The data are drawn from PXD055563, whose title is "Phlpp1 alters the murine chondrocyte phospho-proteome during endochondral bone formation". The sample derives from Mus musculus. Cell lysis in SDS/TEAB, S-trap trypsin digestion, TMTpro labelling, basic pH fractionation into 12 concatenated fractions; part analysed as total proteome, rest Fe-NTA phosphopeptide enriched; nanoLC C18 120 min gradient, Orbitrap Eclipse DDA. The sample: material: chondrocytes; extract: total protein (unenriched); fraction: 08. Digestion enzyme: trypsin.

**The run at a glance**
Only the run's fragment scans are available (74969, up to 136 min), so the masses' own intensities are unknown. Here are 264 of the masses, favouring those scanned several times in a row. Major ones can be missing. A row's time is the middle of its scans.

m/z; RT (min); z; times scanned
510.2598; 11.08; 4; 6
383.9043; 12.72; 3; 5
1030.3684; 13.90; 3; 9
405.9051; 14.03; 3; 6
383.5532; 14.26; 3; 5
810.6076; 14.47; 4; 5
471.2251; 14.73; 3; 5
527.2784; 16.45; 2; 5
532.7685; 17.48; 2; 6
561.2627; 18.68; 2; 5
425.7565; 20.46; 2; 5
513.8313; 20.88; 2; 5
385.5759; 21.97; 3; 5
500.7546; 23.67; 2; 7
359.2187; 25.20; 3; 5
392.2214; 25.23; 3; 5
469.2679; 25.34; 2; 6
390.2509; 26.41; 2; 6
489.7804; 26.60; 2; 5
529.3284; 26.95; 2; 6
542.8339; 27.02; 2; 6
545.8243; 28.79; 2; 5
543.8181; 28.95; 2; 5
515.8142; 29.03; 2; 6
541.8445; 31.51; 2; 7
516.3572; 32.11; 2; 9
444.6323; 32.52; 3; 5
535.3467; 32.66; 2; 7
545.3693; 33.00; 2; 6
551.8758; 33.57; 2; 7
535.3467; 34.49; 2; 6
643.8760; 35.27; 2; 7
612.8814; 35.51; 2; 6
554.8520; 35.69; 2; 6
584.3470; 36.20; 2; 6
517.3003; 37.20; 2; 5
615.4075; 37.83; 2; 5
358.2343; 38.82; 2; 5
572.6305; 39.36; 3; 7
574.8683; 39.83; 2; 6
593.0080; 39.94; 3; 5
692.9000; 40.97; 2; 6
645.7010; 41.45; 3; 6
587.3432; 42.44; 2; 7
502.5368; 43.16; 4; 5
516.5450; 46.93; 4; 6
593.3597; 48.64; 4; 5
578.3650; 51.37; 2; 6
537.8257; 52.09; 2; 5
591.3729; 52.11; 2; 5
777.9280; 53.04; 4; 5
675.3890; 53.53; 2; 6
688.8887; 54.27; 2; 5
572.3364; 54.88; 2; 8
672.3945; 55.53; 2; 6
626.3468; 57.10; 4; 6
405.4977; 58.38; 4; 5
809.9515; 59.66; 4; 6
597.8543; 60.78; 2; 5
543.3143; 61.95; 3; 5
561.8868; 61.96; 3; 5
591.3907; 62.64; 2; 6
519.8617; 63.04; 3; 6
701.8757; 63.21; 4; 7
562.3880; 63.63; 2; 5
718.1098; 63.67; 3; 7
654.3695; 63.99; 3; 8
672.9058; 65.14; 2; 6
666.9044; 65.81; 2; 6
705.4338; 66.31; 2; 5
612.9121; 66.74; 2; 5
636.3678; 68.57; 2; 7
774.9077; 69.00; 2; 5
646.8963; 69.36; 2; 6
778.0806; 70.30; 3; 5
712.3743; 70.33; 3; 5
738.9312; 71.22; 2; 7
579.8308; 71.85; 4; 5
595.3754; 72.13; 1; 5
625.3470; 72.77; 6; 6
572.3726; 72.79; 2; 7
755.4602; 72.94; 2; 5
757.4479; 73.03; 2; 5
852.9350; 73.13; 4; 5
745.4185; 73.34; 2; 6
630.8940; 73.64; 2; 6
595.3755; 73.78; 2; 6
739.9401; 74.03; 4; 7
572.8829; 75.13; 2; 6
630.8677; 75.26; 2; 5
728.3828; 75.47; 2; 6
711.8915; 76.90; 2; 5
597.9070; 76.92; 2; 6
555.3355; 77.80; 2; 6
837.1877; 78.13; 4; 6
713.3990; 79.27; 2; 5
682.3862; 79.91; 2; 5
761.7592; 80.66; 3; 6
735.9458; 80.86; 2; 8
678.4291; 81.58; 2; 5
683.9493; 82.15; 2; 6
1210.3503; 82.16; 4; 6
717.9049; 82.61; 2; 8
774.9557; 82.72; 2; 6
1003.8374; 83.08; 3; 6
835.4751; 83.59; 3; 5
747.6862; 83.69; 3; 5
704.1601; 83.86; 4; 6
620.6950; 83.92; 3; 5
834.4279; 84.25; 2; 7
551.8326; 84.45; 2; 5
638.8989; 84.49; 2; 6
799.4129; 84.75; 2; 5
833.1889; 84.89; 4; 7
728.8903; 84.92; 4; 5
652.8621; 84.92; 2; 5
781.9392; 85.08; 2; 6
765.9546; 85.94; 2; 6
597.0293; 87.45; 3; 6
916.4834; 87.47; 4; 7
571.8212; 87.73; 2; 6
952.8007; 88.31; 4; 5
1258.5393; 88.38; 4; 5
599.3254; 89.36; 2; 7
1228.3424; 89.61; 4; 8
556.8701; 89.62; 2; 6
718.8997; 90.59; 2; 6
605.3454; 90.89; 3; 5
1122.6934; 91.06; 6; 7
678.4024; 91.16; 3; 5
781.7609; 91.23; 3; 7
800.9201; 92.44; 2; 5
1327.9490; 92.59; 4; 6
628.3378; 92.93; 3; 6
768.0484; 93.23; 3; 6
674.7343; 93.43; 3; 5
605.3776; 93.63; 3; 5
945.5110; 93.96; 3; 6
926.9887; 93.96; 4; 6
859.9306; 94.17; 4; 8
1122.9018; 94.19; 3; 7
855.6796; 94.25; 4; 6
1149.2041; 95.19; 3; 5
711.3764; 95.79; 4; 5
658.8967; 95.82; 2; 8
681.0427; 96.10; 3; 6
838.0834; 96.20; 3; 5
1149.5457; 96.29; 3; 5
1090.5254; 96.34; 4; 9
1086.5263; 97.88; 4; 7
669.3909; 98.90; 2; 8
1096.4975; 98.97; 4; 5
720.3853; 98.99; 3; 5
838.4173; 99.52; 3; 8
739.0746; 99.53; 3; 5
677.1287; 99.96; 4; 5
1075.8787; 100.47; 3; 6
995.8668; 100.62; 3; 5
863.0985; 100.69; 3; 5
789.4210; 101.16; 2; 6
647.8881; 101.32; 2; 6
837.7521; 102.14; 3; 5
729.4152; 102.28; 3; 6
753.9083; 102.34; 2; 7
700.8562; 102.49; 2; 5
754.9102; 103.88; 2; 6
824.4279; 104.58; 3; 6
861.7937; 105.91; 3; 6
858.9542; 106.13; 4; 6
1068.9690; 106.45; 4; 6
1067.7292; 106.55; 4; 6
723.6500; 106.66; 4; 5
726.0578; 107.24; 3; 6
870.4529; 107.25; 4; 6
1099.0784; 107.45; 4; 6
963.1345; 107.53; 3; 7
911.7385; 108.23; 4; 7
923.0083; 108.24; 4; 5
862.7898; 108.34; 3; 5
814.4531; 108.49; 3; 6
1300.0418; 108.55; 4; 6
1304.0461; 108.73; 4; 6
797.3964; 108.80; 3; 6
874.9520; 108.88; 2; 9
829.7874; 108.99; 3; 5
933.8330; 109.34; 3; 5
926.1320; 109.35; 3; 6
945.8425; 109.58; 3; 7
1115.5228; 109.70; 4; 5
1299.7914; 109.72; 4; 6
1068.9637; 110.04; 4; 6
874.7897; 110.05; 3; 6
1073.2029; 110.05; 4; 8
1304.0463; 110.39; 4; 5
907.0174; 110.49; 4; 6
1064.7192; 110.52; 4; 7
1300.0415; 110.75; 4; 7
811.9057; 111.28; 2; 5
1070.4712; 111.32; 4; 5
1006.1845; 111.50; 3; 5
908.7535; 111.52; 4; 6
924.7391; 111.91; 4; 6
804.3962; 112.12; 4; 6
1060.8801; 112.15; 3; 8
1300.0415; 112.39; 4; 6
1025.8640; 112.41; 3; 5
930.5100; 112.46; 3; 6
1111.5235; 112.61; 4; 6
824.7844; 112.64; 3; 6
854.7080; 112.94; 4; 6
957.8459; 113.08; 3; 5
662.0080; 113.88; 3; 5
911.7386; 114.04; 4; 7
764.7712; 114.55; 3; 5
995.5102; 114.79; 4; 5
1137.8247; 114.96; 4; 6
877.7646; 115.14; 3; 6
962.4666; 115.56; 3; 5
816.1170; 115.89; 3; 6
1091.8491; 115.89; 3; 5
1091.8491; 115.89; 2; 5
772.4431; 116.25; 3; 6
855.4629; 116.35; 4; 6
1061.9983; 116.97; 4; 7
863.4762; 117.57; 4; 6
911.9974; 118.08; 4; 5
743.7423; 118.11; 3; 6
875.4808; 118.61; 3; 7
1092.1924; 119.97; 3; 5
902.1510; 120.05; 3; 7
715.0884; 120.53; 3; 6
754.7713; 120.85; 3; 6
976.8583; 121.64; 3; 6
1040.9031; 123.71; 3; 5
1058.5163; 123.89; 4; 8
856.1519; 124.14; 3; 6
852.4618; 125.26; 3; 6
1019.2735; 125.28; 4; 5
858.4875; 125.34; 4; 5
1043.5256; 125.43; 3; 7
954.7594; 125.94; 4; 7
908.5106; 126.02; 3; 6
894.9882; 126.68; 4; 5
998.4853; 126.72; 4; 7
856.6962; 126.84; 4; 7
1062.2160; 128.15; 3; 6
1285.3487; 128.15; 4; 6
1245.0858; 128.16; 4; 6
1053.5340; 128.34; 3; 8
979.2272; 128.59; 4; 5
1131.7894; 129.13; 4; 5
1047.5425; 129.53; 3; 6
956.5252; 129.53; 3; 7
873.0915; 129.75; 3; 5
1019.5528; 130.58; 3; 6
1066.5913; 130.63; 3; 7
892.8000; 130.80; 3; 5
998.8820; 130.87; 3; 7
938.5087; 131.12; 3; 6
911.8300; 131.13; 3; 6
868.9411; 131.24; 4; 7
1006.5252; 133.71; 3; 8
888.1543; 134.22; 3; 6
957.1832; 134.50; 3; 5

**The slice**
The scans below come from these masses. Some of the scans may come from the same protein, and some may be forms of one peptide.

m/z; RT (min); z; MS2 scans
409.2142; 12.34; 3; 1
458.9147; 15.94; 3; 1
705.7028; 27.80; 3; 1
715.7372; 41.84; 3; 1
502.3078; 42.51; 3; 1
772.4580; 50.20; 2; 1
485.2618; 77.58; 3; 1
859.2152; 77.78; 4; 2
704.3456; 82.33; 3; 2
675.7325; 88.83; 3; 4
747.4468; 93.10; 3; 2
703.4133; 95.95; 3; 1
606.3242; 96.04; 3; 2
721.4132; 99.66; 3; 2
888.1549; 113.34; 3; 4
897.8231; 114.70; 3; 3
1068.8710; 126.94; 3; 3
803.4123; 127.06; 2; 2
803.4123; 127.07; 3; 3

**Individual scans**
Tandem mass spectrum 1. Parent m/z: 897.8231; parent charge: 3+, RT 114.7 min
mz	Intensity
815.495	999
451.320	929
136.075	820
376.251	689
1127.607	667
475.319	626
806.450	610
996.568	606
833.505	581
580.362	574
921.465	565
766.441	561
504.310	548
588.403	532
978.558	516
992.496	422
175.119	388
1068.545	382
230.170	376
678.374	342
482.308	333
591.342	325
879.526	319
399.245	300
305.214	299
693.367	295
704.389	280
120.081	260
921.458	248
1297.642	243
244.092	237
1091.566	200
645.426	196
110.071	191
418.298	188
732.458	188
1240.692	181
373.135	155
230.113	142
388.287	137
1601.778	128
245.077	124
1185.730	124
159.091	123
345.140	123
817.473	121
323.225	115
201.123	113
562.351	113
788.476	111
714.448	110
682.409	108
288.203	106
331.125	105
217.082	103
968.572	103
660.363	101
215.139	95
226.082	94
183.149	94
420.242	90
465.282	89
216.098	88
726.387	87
Peptide call: [+304.2071]-AVIGSTYMLTQDEVLWEK[+304.2071] (near certain, 99%)
Identified fragments: y1 451.320, y2 580.362, y3 766.441, y4 879.526, y9 2+ 726.387, b1 376.251, b2 475.319, b3 588.403, b4 645.426, b5 732.458, b6 833.505, b7 996.568, b8 1127.607, b9 1240.692, y2-H2O 562.351, y12-NH3 2+ 921.465, b5-H2O 714.448, b6-H2O 815.495, b7-H2O 978.558, a7 968.572, internal LT 215.139, internal QD-CO 216.098, internal DE-CO 217.082, internal TQ 230.113, internal QD 244.092, internal DE 245.077, internal TQD 345.140, internal QDE 373.135, imm(Y) 136.075, imm(W) 159.091, cleaved tag 305.214
Likely interfering peptide: [+304.2071]-AQSSQDAVSSMNLFDLGGQYLR, charge 3, m/z 897.78; its peaks: y1 175.119, y2 288.203, b2 504.310, b3 591.342, b4 678.374, y6 693.367, y7 806.450, b6 921.458, b7 992.496, y9 1068.545, b8 1091.566

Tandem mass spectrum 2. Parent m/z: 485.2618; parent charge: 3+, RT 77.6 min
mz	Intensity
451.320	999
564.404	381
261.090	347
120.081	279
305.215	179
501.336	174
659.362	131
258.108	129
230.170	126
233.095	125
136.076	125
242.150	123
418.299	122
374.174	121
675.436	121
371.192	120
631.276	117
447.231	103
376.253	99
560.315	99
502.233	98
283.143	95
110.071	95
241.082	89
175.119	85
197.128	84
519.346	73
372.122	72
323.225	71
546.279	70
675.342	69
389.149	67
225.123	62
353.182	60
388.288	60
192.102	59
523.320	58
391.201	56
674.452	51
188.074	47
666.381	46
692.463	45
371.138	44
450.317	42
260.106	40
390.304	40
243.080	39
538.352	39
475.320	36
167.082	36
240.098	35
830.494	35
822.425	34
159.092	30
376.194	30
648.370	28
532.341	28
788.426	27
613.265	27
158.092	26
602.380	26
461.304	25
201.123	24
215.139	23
Peptide call: MELQEMQLK[+304.2071] (near certain, 99%)
Identified fragments: y1 451.320, y2 564.404, y3 692.463, b2 261.090, b3 374.174, b4 502.233, b5 631.276, y3-H2O 674.452, y3-NH3 675.436, b2-H2O 243.080, b5-H2O 613.265, a2 233.095, internal ELQ-H2O 353.182, internal QEM-H2O 371.138, internal ELQ 371.192, internal QEM 389.149, cleaved tag 305.215

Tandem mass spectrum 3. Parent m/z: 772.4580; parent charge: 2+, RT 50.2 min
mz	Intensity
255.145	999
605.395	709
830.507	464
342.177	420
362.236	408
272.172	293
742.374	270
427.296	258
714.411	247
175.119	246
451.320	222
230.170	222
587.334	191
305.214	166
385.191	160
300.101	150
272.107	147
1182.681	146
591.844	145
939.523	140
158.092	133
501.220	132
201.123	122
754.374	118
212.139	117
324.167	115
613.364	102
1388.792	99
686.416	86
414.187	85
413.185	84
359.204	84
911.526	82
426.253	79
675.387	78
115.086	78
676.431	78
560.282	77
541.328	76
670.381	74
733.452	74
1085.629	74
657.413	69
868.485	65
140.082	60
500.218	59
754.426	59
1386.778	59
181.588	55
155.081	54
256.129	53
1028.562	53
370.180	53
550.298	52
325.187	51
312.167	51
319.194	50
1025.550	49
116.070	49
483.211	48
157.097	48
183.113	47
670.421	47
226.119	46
Peptide call: [+304.2071]-GPPGTPGAPGK[+304.2071] (near certain, 99%)
Identified fragments: y1 451.320, y3 605.395, y4 676.431, y5 733.452, y6 830.507, y9 1085.629, y10 1182.681, y10 2+ 591.844, b1 362.236, b4 613.364, b5 714.411, b7 868.485, b8 939.523, a5 686.416, a8 911.526, internal PGA 226.119, internal PGT 256.129, cleaved tag 305.214

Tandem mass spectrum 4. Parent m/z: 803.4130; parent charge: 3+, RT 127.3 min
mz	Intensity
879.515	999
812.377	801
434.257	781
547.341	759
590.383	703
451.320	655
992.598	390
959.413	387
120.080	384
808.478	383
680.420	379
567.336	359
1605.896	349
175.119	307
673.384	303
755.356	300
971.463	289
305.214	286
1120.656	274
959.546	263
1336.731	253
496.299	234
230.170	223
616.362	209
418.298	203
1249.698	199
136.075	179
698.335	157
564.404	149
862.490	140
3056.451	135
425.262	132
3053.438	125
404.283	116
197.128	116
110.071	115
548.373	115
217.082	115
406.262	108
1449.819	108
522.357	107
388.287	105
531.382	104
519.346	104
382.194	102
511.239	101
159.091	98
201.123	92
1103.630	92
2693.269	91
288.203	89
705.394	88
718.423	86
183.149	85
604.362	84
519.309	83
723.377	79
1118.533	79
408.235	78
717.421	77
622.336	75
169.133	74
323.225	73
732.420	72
Peptide call: [+304.2071]-ELC[+47.9847]GGM[+15.9949]ISEQIAQLAAHLR (very likely, 90%)
Identified fragments: y1 175.119, y2 288.203, y3 425.262, y4 496.299, y5 567.336, y6 680.420, y7 808.478, y8 879.515, y9 992.598, y10 1120.656, y11 1249.698, y12 1336.731, y13 1449.819, b1 434.257, b2 547.341, b3 698.335, b4 755.356, b5 812.377, b6 959.413, y3-NH3 408.235, y8-NH3 862.490, y10-NH3 1103.630, a1 406.262, a2 519.346, internal IS 201.123, internal SE 217.082, imm(H) 110.071, cleaved tag 305.214

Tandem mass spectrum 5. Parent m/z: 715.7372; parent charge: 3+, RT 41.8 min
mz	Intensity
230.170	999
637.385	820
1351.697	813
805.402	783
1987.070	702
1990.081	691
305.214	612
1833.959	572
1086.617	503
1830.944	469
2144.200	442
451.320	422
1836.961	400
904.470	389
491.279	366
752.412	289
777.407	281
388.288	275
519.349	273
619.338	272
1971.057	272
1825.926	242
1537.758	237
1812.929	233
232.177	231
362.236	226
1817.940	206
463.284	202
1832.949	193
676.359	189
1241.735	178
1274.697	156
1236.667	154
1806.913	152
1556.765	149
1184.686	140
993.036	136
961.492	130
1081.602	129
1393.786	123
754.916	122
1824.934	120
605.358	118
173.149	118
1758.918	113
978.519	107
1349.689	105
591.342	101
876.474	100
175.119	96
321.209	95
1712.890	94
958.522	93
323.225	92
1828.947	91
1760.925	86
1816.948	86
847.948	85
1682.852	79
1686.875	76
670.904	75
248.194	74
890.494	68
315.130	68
Peptide call: [+304.2071]-GEQGEVGK[+304.2071]DGEK[+304.2071] (near certain, 99%)
Identified fragments: y1 451.320, y3 637.385, y4 752.412, y6 1241.735, y7 2+ 670.904, b1 362.236, b2 491.279, b3 619.338, b4 676.359, b5 805.402, b6 904.470, b7 961.492, b8 1393.786, b9 2+ 754.916, b11 2+ 847.948, a2 463.284, a3 591.342, a5 777.407, a6 876.474, internal EQG 315.130, internal GK[+304.2071]D 605.358, cleaved tag 305.214

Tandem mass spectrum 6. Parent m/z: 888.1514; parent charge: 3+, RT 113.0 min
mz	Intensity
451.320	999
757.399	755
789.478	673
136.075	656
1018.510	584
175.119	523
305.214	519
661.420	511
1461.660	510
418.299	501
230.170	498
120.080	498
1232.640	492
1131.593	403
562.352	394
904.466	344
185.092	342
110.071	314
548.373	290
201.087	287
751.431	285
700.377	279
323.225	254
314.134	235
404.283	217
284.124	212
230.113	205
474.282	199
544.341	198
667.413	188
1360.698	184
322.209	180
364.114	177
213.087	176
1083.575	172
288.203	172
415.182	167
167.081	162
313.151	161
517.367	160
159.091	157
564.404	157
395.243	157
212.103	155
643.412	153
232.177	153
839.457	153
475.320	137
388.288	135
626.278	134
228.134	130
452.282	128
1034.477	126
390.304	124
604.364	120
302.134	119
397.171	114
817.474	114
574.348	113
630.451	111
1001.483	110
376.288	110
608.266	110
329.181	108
Peptide call: [+304.2071]-VASVQVVVIPC[+57.0215]GITNALSEEDR selected as M+2 (very likely, 90%)
Identified fragments: y1 175.119, y9 1034.477, y13 1461.660, b1 404.283, b2 475.320, b3 562.352, b4 661.420, b5 789.478, b3-H2O 544.341, b4-H2O 643.412, a1 376.288, internal ITN 329.181, cleaved tag 305.214

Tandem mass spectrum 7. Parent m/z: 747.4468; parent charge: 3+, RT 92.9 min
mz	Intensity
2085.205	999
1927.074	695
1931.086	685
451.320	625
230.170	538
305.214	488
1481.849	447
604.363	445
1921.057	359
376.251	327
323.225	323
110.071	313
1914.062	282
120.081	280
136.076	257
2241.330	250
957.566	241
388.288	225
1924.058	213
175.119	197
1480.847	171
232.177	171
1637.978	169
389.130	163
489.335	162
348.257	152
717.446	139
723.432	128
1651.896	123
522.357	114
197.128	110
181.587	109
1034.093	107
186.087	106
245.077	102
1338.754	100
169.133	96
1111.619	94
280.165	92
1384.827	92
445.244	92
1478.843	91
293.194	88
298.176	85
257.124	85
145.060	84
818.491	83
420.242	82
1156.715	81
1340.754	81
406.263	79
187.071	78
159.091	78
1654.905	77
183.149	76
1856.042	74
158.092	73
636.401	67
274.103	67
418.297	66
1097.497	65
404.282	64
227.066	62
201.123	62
Peptide call: [+304.2071]-ALDLTRPVTFVSNAK[+304.2071] (near certain, 99%)
Identified fragments: y1 451.320, y2 522.357, y3 636.401, y4 723.432, b1 376.251, b2 489.335, b3 604.363, b4 717.446, b5 818.491, b6-NH3 957.566, a1 348.257, internal PVT-H2O 280.165, internal PVT 298.176, internal PVTF 445.244, imm(F) 120.081, cleaved tag 305.214

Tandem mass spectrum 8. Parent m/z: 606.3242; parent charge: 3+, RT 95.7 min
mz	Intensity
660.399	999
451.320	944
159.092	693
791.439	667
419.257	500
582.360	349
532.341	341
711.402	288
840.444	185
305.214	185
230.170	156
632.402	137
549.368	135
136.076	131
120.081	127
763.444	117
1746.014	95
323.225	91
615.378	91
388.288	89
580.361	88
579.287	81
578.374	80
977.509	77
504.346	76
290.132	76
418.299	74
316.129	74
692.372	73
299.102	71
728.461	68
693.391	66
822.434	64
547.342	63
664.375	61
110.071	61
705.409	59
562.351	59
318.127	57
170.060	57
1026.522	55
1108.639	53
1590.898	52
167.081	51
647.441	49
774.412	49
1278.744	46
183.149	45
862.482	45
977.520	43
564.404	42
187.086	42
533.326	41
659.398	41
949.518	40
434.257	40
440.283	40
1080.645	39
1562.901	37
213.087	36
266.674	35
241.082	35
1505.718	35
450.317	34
Peptide call: [+304.2071]-NLQMWEEMK[+304.2071] (near certain, 99%)
Identified fragments: y1 451.320, y2 582.360, y3 711.402, y4 840.444, y5 1026.522, y6 2+ 579.287, b1 419.257, b2 532.341, b3 660.399, b4 791.439, b5 977.520, y3-H2O 693.391, y4-H2O 822.434, b4-NH3 774.412, a2 504.346, a3 632.402, a4 763.444, a5 949.518, internal MW-CO 290.132, internal WE 316.129, internal MW 318.127, imm(W) 159.092, cleaved tag 305.214

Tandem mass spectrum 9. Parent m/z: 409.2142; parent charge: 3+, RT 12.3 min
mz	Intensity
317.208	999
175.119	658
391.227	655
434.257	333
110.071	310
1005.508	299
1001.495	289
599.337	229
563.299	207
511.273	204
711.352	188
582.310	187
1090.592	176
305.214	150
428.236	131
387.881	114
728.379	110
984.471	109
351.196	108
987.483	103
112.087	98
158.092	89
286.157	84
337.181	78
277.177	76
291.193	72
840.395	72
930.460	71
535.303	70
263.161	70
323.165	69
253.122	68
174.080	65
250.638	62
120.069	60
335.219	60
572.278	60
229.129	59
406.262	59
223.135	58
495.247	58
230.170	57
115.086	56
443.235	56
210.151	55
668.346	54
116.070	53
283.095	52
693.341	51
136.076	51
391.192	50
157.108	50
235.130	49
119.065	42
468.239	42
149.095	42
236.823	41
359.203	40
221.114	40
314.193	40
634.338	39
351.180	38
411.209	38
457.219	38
Peptide call: [+304.2071]-EEAM[+15.9949]NRR (very likely, 95%)
Identified fragments: y1 175.119, y3 2+ 223.135, b1 434.257, b2 563.299, b3 634.338, y1-H2O 157.108, y1-NH3 158.092, y2-NH3 314.193, y3-NH3 428.236, y5-CH4SO 599.337, y6-CH4SO 728.379, a1 406.262, a2 535.303, precursor-CH4SO 3+ 387.881, imm(R-NH3) 112.087, cleaved tag 305.214

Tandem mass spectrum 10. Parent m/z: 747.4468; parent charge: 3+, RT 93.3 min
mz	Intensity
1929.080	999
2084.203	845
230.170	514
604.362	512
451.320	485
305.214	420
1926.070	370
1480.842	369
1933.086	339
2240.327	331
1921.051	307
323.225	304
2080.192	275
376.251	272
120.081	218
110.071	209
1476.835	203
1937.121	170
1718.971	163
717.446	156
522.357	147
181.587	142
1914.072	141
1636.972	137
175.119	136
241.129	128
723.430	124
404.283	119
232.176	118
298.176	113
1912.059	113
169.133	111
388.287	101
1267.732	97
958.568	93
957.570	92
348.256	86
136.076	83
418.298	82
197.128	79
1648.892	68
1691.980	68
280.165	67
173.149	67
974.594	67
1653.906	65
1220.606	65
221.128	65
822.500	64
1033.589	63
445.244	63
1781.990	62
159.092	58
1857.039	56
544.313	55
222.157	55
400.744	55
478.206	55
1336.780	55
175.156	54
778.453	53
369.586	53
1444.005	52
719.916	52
The same precursor as scan 7 and at about the same time. Recurring here: scan 7's b1, b3, b4, y1, y2 and y4.
Peptide call: [+304.2071]-ALDLTRPVTFVSNAK[+304.2071] (near certain, 99%)
Identified fragments: y1 451.320, y2 522.357, y4 723.430, y5 822.500, y12 1636.972, b1 376.251, b3 604.362, b4 717.446, b6 974.594, b13 1718.971, b6-NH3 957.570, a1 348.256, precursor 2240.327, internal PVT-H2O 280.165, internal PVT 298.176, internal PVTF 445.244, internal PVTFV 544.313, imm(F) 120.081, cleaved tag 305.214, b6-NH3 isotope 958.568

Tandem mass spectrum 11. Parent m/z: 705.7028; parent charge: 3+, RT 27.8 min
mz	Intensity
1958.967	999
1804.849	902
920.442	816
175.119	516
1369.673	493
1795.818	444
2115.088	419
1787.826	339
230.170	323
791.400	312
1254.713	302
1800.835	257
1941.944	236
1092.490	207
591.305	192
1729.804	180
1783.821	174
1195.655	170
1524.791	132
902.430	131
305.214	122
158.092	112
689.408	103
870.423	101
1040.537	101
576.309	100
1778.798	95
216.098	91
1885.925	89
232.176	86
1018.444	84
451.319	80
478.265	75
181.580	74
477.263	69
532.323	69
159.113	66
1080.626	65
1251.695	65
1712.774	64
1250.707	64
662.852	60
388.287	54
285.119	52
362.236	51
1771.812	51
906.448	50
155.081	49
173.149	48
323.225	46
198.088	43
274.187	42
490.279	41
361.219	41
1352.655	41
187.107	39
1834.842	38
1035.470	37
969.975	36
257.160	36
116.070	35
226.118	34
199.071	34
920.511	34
Peptide call: [+304.2071]-GNDK[+304.2071]GDESQSQSVR (near certain, 99%)
Identified fragments: y1 175.119, y2 274.187, y3 361.219, y5 576.309, y7 791.400, y8 920.442, y9 1035.470, y10 1092.490, y11 1524.791, b1 362.236, b3 591.305, b5 1080.626, b6 1195.655, b7 2+ 662.852, y1-NH3 158.092, y2-NH3 257.160, y8-H2O 902.430, y9-NH3 1018.444, precursor 2115.088, cleaved tag 305.214

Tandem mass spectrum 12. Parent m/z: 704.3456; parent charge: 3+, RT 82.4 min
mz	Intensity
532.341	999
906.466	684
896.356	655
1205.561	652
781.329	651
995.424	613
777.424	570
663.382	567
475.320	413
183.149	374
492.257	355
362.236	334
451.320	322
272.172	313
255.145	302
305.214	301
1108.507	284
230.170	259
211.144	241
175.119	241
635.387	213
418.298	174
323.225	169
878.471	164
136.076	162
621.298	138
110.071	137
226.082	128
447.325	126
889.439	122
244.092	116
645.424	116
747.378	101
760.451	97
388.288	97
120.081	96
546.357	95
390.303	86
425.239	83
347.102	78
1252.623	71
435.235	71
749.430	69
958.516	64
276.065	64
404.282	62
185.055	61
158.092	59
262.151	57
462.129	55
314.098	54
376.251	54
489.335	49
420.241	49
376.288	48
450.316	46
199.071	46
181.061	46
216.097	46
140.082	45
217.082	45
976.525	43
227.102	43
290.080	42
Peptide call: [+304.2071]-GIGMNEPLVDC[+57.0215]EGYPR (near certain, 99%)
Identified fragments: y1 175.119, y2 272.172, y3 435.235, y4 492.257, y5 621.298, y6 781.329, y7 896.356, y8 995.424, y9 1108.507, y10 1205.561, b1 362.236, b2 475.320, b3 532.341, b4 663.382, b5 777.424, b6 906.466, y1-NH3 158.092, y2-NH3 255.145, b6-NH3 889.439, a2 447.325, a4 635.387, a5 749.430, a6 878.471, internal PL-CO 183.149, internal PL 211.144, internal NE-CO 216.097, internal NE-H2O 226.082, internal EP 227.102, internal NE 244.092, internal DC[+57.0215] 276.065, internal C[+57.0215]E 290.080, internal C[+57.0215]EG 347.102, internal PLVD 425.239, internal DC[+57.0215]EG 462.129, imm(Y) 136.076, cleaved tag 305.214

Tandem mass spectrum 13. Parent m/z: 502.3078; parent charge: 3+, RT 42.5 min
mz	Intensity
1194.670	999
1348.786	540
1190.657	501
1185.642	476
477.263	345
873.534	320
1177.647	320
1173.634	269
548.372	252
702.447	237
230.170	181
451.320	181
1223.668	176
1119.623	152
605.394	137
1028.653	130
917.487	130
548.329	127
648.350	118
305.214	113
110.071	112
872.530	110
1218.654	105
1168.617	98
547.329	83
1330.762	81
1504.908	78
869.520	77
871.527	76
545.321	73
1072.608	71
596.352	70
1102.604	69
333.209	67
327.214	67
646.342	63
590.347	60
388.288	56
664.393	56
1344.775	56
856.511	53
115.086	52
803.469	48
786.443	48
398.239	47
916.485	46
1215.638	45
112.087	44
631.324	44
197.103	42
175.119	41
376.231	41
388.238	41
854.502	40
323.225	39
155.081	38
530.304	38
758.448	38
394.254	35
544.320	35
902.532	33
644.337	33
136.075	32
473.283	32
Peptide call: [+304.2071]-GDLGRPGPK[+304.2071] (near certain, 99%)
Identified fragments: y1 451.320, y2 548.372, y3 605.394, y4 702.447, y7 1028.653, b2 477.263, b3 590.347, b5 803.469, b5-NH3 786.443, precursor 1504.908, imm(R-NH3) 112.087, cleaved tag 305.214

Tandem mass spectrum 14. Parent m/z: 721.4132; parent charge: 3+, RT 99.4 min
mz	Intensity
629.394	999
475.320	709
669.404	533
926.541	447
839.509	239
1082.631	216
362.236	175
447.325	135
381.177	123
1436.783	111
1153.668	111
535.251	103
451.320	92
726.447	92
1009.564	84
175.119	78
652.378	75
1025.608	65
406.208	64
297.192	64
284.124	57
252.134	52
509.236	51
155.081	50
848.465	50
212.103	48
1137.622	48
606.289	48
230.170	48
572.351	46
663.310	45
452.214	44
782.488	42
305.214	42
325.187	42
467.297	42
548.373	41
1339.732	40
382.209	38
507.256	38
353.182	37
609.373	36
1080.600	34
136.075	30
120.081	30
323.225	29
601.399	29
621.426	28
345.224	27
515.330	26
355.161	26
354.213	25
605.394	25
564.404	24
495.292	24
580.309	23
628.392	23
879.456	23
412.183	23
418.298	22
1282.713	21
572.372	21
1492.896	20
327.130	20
Peptide call: [+304.2071]-GLPGPPGEAGVSGLPGGIGLR (near certain, 99%)
Identified fragments: y1 175.119, y3 345.224, y5 515.330, y6 572.351, y7 669.404, y8 782.488, y9 839.509, y10 926.541, y11 1025.608, y12 1082.631, y13 1153.668, y14 1282.713, y15 1339.732, y16 1436.783, b1 362.236, b2 475.320, b3 572.372, b4 629.394, b5 726.447, b8 1009.564, b9 1080.600, b10 1137.622, y7-NH3 652.378, a2 447.325, a4 601.399, internal PG 155.081, internal PGG 212.103, internal PGP 252.134, internal PGE 284.124, internal GLPG 325.187, internal PGEA 355.161, internal PPGE 381.177, internal PGGIG 382.209, internal PGPPG 406.208, internal PGEAG 412.183, internal PPGEA 452.214, internal PGGIGL 495.292, internal PPGEAG 509.236, internal PGPPGE 535.251, cleaved tag 305.214

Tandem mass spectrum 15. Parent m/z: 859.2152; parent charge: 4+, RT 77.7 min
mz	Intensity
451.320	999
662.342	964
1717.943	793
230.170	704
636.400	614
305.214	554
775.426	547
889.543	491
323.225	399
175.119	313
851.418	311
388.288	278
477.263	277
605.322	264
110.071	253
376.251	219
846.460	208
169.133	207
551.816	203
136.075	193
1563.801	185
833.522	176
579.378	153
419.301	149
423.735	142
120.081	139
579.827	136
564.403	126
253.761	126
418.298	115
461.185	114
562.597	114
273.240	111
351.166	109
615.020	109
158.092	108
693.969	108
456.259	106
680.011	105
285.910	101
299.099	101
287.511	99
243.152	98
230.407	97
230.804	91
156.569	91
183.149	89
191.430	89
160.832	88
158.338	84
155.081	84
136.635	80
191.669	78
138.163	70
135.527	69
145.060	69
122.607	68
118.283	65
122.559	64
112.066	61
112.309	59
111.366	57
Peptide call: [+304.2071]-GDQGIAGSDGLPGDK[+304.2071]GELGPN[+0.9840]GPVGQK[+304.2071] (very likely, 90%)
Identified fragments: y1 451.320, y2 579.378, y3 636.400, y6 889.543, y9 2+ 579.827, b2 477.263, b3 605.322, b4 662.342, b5 775.426, b6 846.460, cleaved tag 305.214

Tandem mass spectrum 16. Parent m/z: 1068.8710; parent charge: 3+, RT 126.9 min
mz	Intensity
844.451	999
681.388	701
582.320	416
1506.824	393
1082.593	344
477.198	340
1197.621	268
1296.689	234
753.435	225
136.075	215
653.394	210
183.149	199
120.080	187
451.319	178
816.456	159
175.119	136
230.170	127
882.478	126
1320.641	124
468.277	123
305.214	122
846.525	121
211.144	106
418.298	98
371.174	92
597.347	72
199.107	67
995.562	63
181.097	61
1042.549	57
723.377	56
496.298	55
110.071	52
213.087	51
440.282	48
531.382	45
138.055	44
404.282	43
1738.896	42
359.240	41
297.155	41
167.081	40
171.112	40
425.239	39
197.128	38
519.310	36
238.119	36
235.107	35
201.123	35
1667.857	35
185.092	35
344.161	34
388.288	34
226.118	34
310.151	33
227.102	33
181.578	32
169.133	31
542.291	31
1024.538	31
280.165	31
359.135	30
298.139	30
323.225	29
Peptide call: [+304.2071]-YNVYPTYDFAC[+57.0215]PIVDSIEGVTHALR (near certain, 99%)
Identified fragments: y1 175.119, y3 359.240, y4 496.298, y5 597.347, y7 753.435, y8 882.478, y9 995.562, y10 1082.593, y11 1197.621, y12 1296.689, y14 1506.824, b1 468.277, b2 582.320, b3 681.388, b4 844.451, b6 1042.549, b8 1320.641, b6-H2O 1024.538, a1 440.282, a3 653.394, a4 816.456, internal PT-CO 171.112, internal PT-H2O 181.097, internal PI-CO 183.149, internal PT 199.107, internal SI 201.123, internal PI 211.144, internal THA 310.151, internal C[+57.0215]PI 371.174, internal PIVD 425.239, internal PTYD 477.198, imm(H) 110.071, imm(F) 120.080, imm(Y) 136.075, cleaved tag 305.214

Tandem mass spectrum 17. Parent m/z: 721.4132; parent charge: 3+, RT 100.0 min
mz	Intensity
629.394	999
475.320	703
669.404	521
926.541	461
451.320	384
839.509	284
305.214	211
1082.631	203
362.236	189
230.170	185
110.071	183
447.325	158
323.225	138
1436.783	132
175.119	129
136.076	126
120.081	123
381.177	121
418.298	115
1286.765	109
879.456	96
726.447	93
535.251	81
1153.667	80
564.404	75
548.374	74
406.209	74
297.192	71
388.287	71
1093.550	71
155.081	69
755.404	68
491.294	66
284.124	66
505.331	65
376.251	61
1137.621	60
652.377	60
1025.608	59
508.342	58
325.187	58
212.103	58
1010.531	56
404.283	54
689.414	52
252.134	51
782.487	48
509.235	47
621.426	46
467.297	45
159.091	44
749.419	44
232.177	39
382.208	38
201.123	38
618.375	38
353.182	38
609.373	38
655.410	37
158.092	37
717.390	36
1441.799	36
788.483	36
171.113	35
Same precursor as scan 14. Shared peaks include scan 14's y7, y8, y9, y10, y11, y12, y13 and y16.
Peptide call: [+304.2071]-GLPGPPGEAGVSGLPGGIGLR (near certain, 99%)
Identified fragments: y1 175.119, y7 669.404, y8 782.487, y9 839.509, y10 926.541, y11 1025.608, y12 1082.631, y13 1153.667, y16 1436.783, b1 362.236, b2 475.320, b4 629.394, b5 726.447, b10 1137.621, y1-NH3 158.092, y7-NH3 652.377, a2 447.325, internal PG 155.081, internal GL 171.113, internal PGG 212.103, internal PGP 252.134, internal PGE 284.124, internal GLPG 325.187, internal PPGE 381.177, internal PGGIG 382.208, internal PGPPG 406.209, internal PPGEAG 509.235, internal PGPPGE 535.251, cleaved tag 305.214

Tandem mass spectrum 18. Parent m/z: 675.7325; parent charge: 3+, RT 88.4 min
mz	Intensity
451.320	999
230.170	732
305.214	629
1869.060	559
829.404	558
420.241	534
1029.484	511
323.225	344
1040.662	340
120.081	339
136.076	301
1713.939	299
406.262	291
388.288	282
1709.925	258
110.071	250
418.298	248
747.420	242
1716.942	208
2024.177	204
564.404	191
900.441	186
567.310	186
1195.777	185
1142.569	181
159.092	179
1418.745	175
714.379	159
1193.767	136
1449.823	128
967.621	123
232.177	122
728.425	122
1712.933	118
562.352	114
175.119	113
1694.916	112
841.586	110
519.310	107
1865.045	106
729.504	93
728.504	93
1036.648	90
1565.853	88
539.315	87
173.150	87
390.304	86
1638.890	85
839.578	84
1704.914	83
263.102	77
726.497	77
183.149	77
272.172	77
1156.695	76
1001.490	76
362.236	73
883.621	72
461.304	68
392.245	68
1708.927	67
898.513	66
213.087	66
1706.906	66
Peptide call: [+304.2071]-DFFDAEIK[+304.2071]K[+304.2071] (near certain, 99%)
Identified fragments: y1 451.320, y2 883.621, b1 420.241, b2 567.310, b3 714.379, b4 829.404, b5 900.441, b6 1029.484, b7 1142.569, a1 392.245, a2 539.315, a6 1001.490, imm(F) 120.081, cleaved tag 305.214

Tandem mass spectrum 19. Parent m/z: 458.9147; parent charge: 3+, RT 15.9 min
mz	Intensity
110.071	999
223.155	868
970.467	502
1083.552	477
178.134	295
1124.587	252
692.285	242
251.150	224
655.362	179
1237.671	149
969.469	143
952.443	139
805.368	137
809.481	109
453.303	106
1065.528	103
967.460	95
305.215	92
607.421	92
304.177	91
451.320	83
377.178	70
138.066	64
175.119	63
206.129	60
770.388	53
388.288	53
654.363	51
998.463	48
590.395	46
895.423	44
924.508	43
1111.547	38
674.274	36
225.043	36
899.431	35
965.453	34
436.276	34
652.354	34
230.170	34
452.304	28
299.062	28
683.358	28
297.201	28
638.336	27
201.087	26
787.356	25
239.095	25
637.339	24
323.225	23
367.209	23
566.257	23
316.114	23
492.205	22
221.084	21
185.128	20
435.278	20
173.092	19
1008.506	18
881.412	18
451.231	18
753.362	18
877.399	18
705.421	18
Peptide call: HIAEDSDRK[+304.2071] (near certain, 99%)
Identified fragments: y1 451.320, y2 607.421, y4 809.481, y5 924.508, y7 1124.587, y8 1237.671, b2 251.150, b4 451.231, b5 566.257, y2-NH3 590.395, y3-NH3 705.421, b3-H2O 304.177, a2 223.155, internal AE-CO 173.092, internal IA 185.128, internal AE 201.087, internal AED 316.114, imm(H) 110.071, cleaved tag 305.215

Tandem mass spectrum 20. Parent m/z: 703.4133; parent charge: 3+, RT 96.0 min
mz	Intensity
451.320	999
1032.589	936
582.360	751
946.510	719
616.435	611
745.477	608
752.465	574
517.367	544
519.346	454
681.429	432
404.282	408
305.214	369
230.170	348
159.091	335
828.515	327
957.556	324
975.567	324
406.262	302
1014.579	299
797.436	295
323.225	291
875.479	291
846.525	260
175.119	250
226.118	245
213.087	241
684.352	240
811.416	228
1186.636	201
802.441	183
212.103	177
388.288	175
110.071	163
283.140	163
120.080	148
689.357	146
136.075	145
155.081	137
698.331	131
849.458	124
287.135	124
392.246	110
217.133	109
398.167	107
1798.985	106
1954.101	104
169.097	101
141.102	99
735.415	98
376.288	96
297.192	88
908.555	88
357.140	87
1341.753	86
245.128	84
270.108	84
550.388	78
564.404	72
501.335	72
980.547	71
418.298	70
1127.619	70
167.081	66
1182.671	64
Peptide call: [+304.2071]-VLVETEGPAGVAVMK[+304.2071] (near certain, 99%)
Identified fragments: y1 451.320, y2 582.360, y3 681.429, y4 752.465, y6 908.555, b1 404.282, b2 517.367, b3 616.435, b4 745.477, b5 846.525, b6 975.567, b7 1032.589, b5-H2O 828.515, b6-H2O 957.556, b7-H2O 1014.579, b9-H2O 1182.671, a1 376.288, internal PA-CO 141.102, internal GP 155.081, internal PA 169.097, internal GPA 226.118, internal GPAG 283.140, cleaved tag 305.214

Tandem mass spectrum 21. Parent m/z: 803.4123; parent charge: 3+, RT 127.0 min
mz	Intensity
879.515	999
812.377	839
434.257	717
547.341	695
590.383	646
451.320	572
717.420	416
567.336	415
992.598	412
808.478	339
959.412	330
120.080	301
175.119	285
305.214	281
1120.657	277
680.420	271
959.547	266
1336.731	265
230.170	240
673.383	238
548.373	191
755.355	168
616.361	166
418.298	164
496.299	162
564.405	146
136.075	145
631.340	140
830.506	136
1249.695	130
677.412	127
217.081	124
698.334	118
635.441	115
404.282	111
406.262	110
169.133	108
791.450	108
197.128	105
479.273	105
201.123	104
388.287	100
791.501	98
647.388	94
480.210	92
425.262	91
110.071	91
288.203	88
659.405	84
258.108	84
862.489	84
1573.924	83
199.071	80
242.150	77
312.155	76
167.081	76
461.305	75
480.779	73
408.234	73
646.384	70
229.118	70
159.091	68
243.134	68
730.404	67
Same precursor as scan 4 and at about the same time. Recurring here: that scan's y5, y6, y7, y8, y9, y10, y11 and y12.
Peptide call: [+304.2071]-ELC[+47.9847]GGM[+15.9949]ISEQIAQLAAHLR (very likely, 90%)
Identified fragments: y1 175.119, y2 288.203, y3 425.262, y4 496.299, y5 567.336, y6 680.420, y7 808.478, y8 879.515, y9 992.598, y10 1120.657, y11 1249.695, y12 1336.731, b1 434.257, b2 547.341, b3 698.334, b4 755.355, b5 812.377, b6 959.412, y3-NH3 408.234, y4-NH3 479.273, y7-NH3 791.450, y8-NH3 862.489, a1 406.262, internal SE-H2O 199.071, internal IS 201.123, internal SE 217.081, internal QI 242.150, internal EQ 258.108, imm(H) 110.071, cleaved tag 305.214

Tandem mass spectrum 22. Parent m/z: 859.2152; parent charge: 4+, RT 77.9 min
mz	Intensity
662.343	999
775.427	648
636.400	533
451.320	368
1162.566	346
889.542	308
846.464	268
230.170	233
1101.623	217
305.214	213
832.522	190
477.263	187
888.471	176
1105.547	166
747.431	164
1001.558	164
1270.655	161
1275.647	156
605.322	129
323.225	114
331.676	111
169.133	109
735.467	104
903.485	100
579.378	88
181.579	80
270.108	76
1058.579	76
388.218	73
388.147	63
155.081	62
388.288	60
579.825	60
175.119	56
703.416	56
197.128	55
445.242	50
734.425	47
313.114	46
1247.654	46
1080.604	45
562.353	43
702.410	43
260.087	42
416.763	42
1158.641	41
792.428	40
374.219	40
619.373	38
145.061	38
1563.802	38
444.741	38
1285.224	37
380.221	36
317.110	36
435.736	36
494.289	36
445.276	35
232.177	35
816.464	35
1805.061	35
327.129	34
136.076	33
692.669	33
Same precursor as scan 15 and at about the same time. The peaks in common include scan 15's b4, b5, b6, y1, y2, y3, y6 and y9 2+.
Peptide call: [+304.2071]-GDQGIAGSDGLPGDK[+304.2071]GELGPN[+0.9840]GPVGQK[+304.2071] (very likely, 90%)
Identified fragments: y1 451.320, y2 579.378, y3 636.400, y4 735.467, y5 832.522, y5 2+ 416.763, y6 889.542, y6 2+ 445.276, y8 1101.623, y9 1158.641, y9 2+ 579.825, b2 477.263, b3 605.322, b4 662.343, b5 775.427, b6 846.464, b7 903.485, b9 1105.547, b10 1162.566, b11 1275.647, y2-NH3 562.353, y3-NH3 619.373, a5 747.431, a11 1247.654, internal GS 145.061, internal PG 155.081, internal PV-CO 169.133, internal PV 197.128, internal GSD 260.087, internal PGD 270.108, internal GSDG 317.110, internal GPN[+0.9840]G 327.129, internal PGDK[+304.2071] 702.410, internal PGDK[+304.2071]GE 888.471, cleaved tag 305.214

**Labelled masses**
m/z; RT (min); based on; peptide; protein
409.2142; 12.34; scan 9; [+304.2071]-EEAM[+15.9949]NRR; Psmd9
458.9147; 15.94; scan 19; HIAEDSDRK[+304.2071]; Tpm2
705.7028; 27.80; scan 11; [+304.2071]-GNDK[+304.2071]GDESQSQSVR; Toe1
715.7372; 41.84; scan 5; [+304.2071]-GEQGEVGK[+304.2071]DGEK[+304.2071]; Col9a3
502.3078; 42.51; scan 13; [+304.2071]-GDLGRPGPK[+304.2071]; Col9a3
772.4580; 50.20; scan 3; [+304.2071]-GPPGTPGAPGK[+304.2071]; Col9a3
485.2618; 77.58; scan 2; MELQEMQLK[+304.2071]; Tpm2
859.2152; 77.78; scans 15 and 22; [+304.2071]-GDQGIAGSDGLPGDK[+304.2071]GELGPN[+0.9840]GPVGQK[+304.2071]; Col9a3
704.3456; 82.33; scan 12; [+304.2071]-GIGMNEPLVDC[+57.0215]EGYPR; Psmd9
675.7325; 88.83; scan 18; [+304.2071]-DFFDAEIK[+304.2071]K[+304.2071]; Eprs1
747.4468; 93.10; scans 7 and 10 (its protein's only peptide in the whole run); [+304.2071]-ALDLTRPVTFVSNAK[+304.2071]; Gusb (rests on one peptide)
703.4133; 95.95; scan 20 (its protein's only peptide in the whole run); [+304.2071]-VLVETEGPAGVAVMK[+304.2071]; Eci1 (rests on one peptide)
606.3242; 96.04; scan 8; [+304.2071]-NLQMWEEMK[+304.2071]; Eprs1
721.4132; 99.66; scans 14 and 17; [+304.2071]-GLPGPPGEAGVSGLPGGIGLR; Col9a3
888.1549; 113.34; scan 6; [+304.2071]-VASVQVVVIPC[+57.0215]GITNALSEEDR selected as M+2; Eprs1
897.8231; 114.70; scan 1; [+304.2071]-AVIGSTYMLTQDEVLWEK[+304.2071]; Mvp
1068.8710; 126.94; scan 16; [+304.2071]-YNVYPTYDFAC[+57.0215]PIVDSIEGVTHALR; Eprs1
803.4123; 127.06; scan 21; [+304.2071]-ELC[+47.9847]GGM[+15.9949]ISEQIAQLAAHLR; Col9a3
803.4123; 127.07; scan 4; [+304.2071]-ELC[+47.9847]GGM[+15.9949]ISEQIAQLAAHLR; Col9a3

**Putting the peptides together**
- Scans 2 and 19: 2 peptides of Tropomyosin beta chain (Tpm2, P58774). These scans cover residues 141-149 and 153-161 of its 284 residues.
- Scans 3, 4, 5, 13, 14, 15, 17, 21 and 22: 6 peptides of Collagen, type IX, alpha 3 (Col9a3, A2ACT7). These scans cover residues 114-134, 195-206, 249-259, 276-284, 435-461 and 523-541 of its 680 residues.
- Scans 6, 8, 16 and 18: 4 peptides of Bifunctional glutamate/proline--tRNA ligase (Eprs1, Q8CGC7). These scans cover residues 319-327, 371-395, 1062-1070 and 1299-1320 of its 1512 residues.
- Scans 9 and 12: 2 peptides of 26S proteasome non-ATPase regulatory subunit 9 (Psmd9, Q9CR00). These scans cover residues 49-64 and 117-123 of its 222 residues.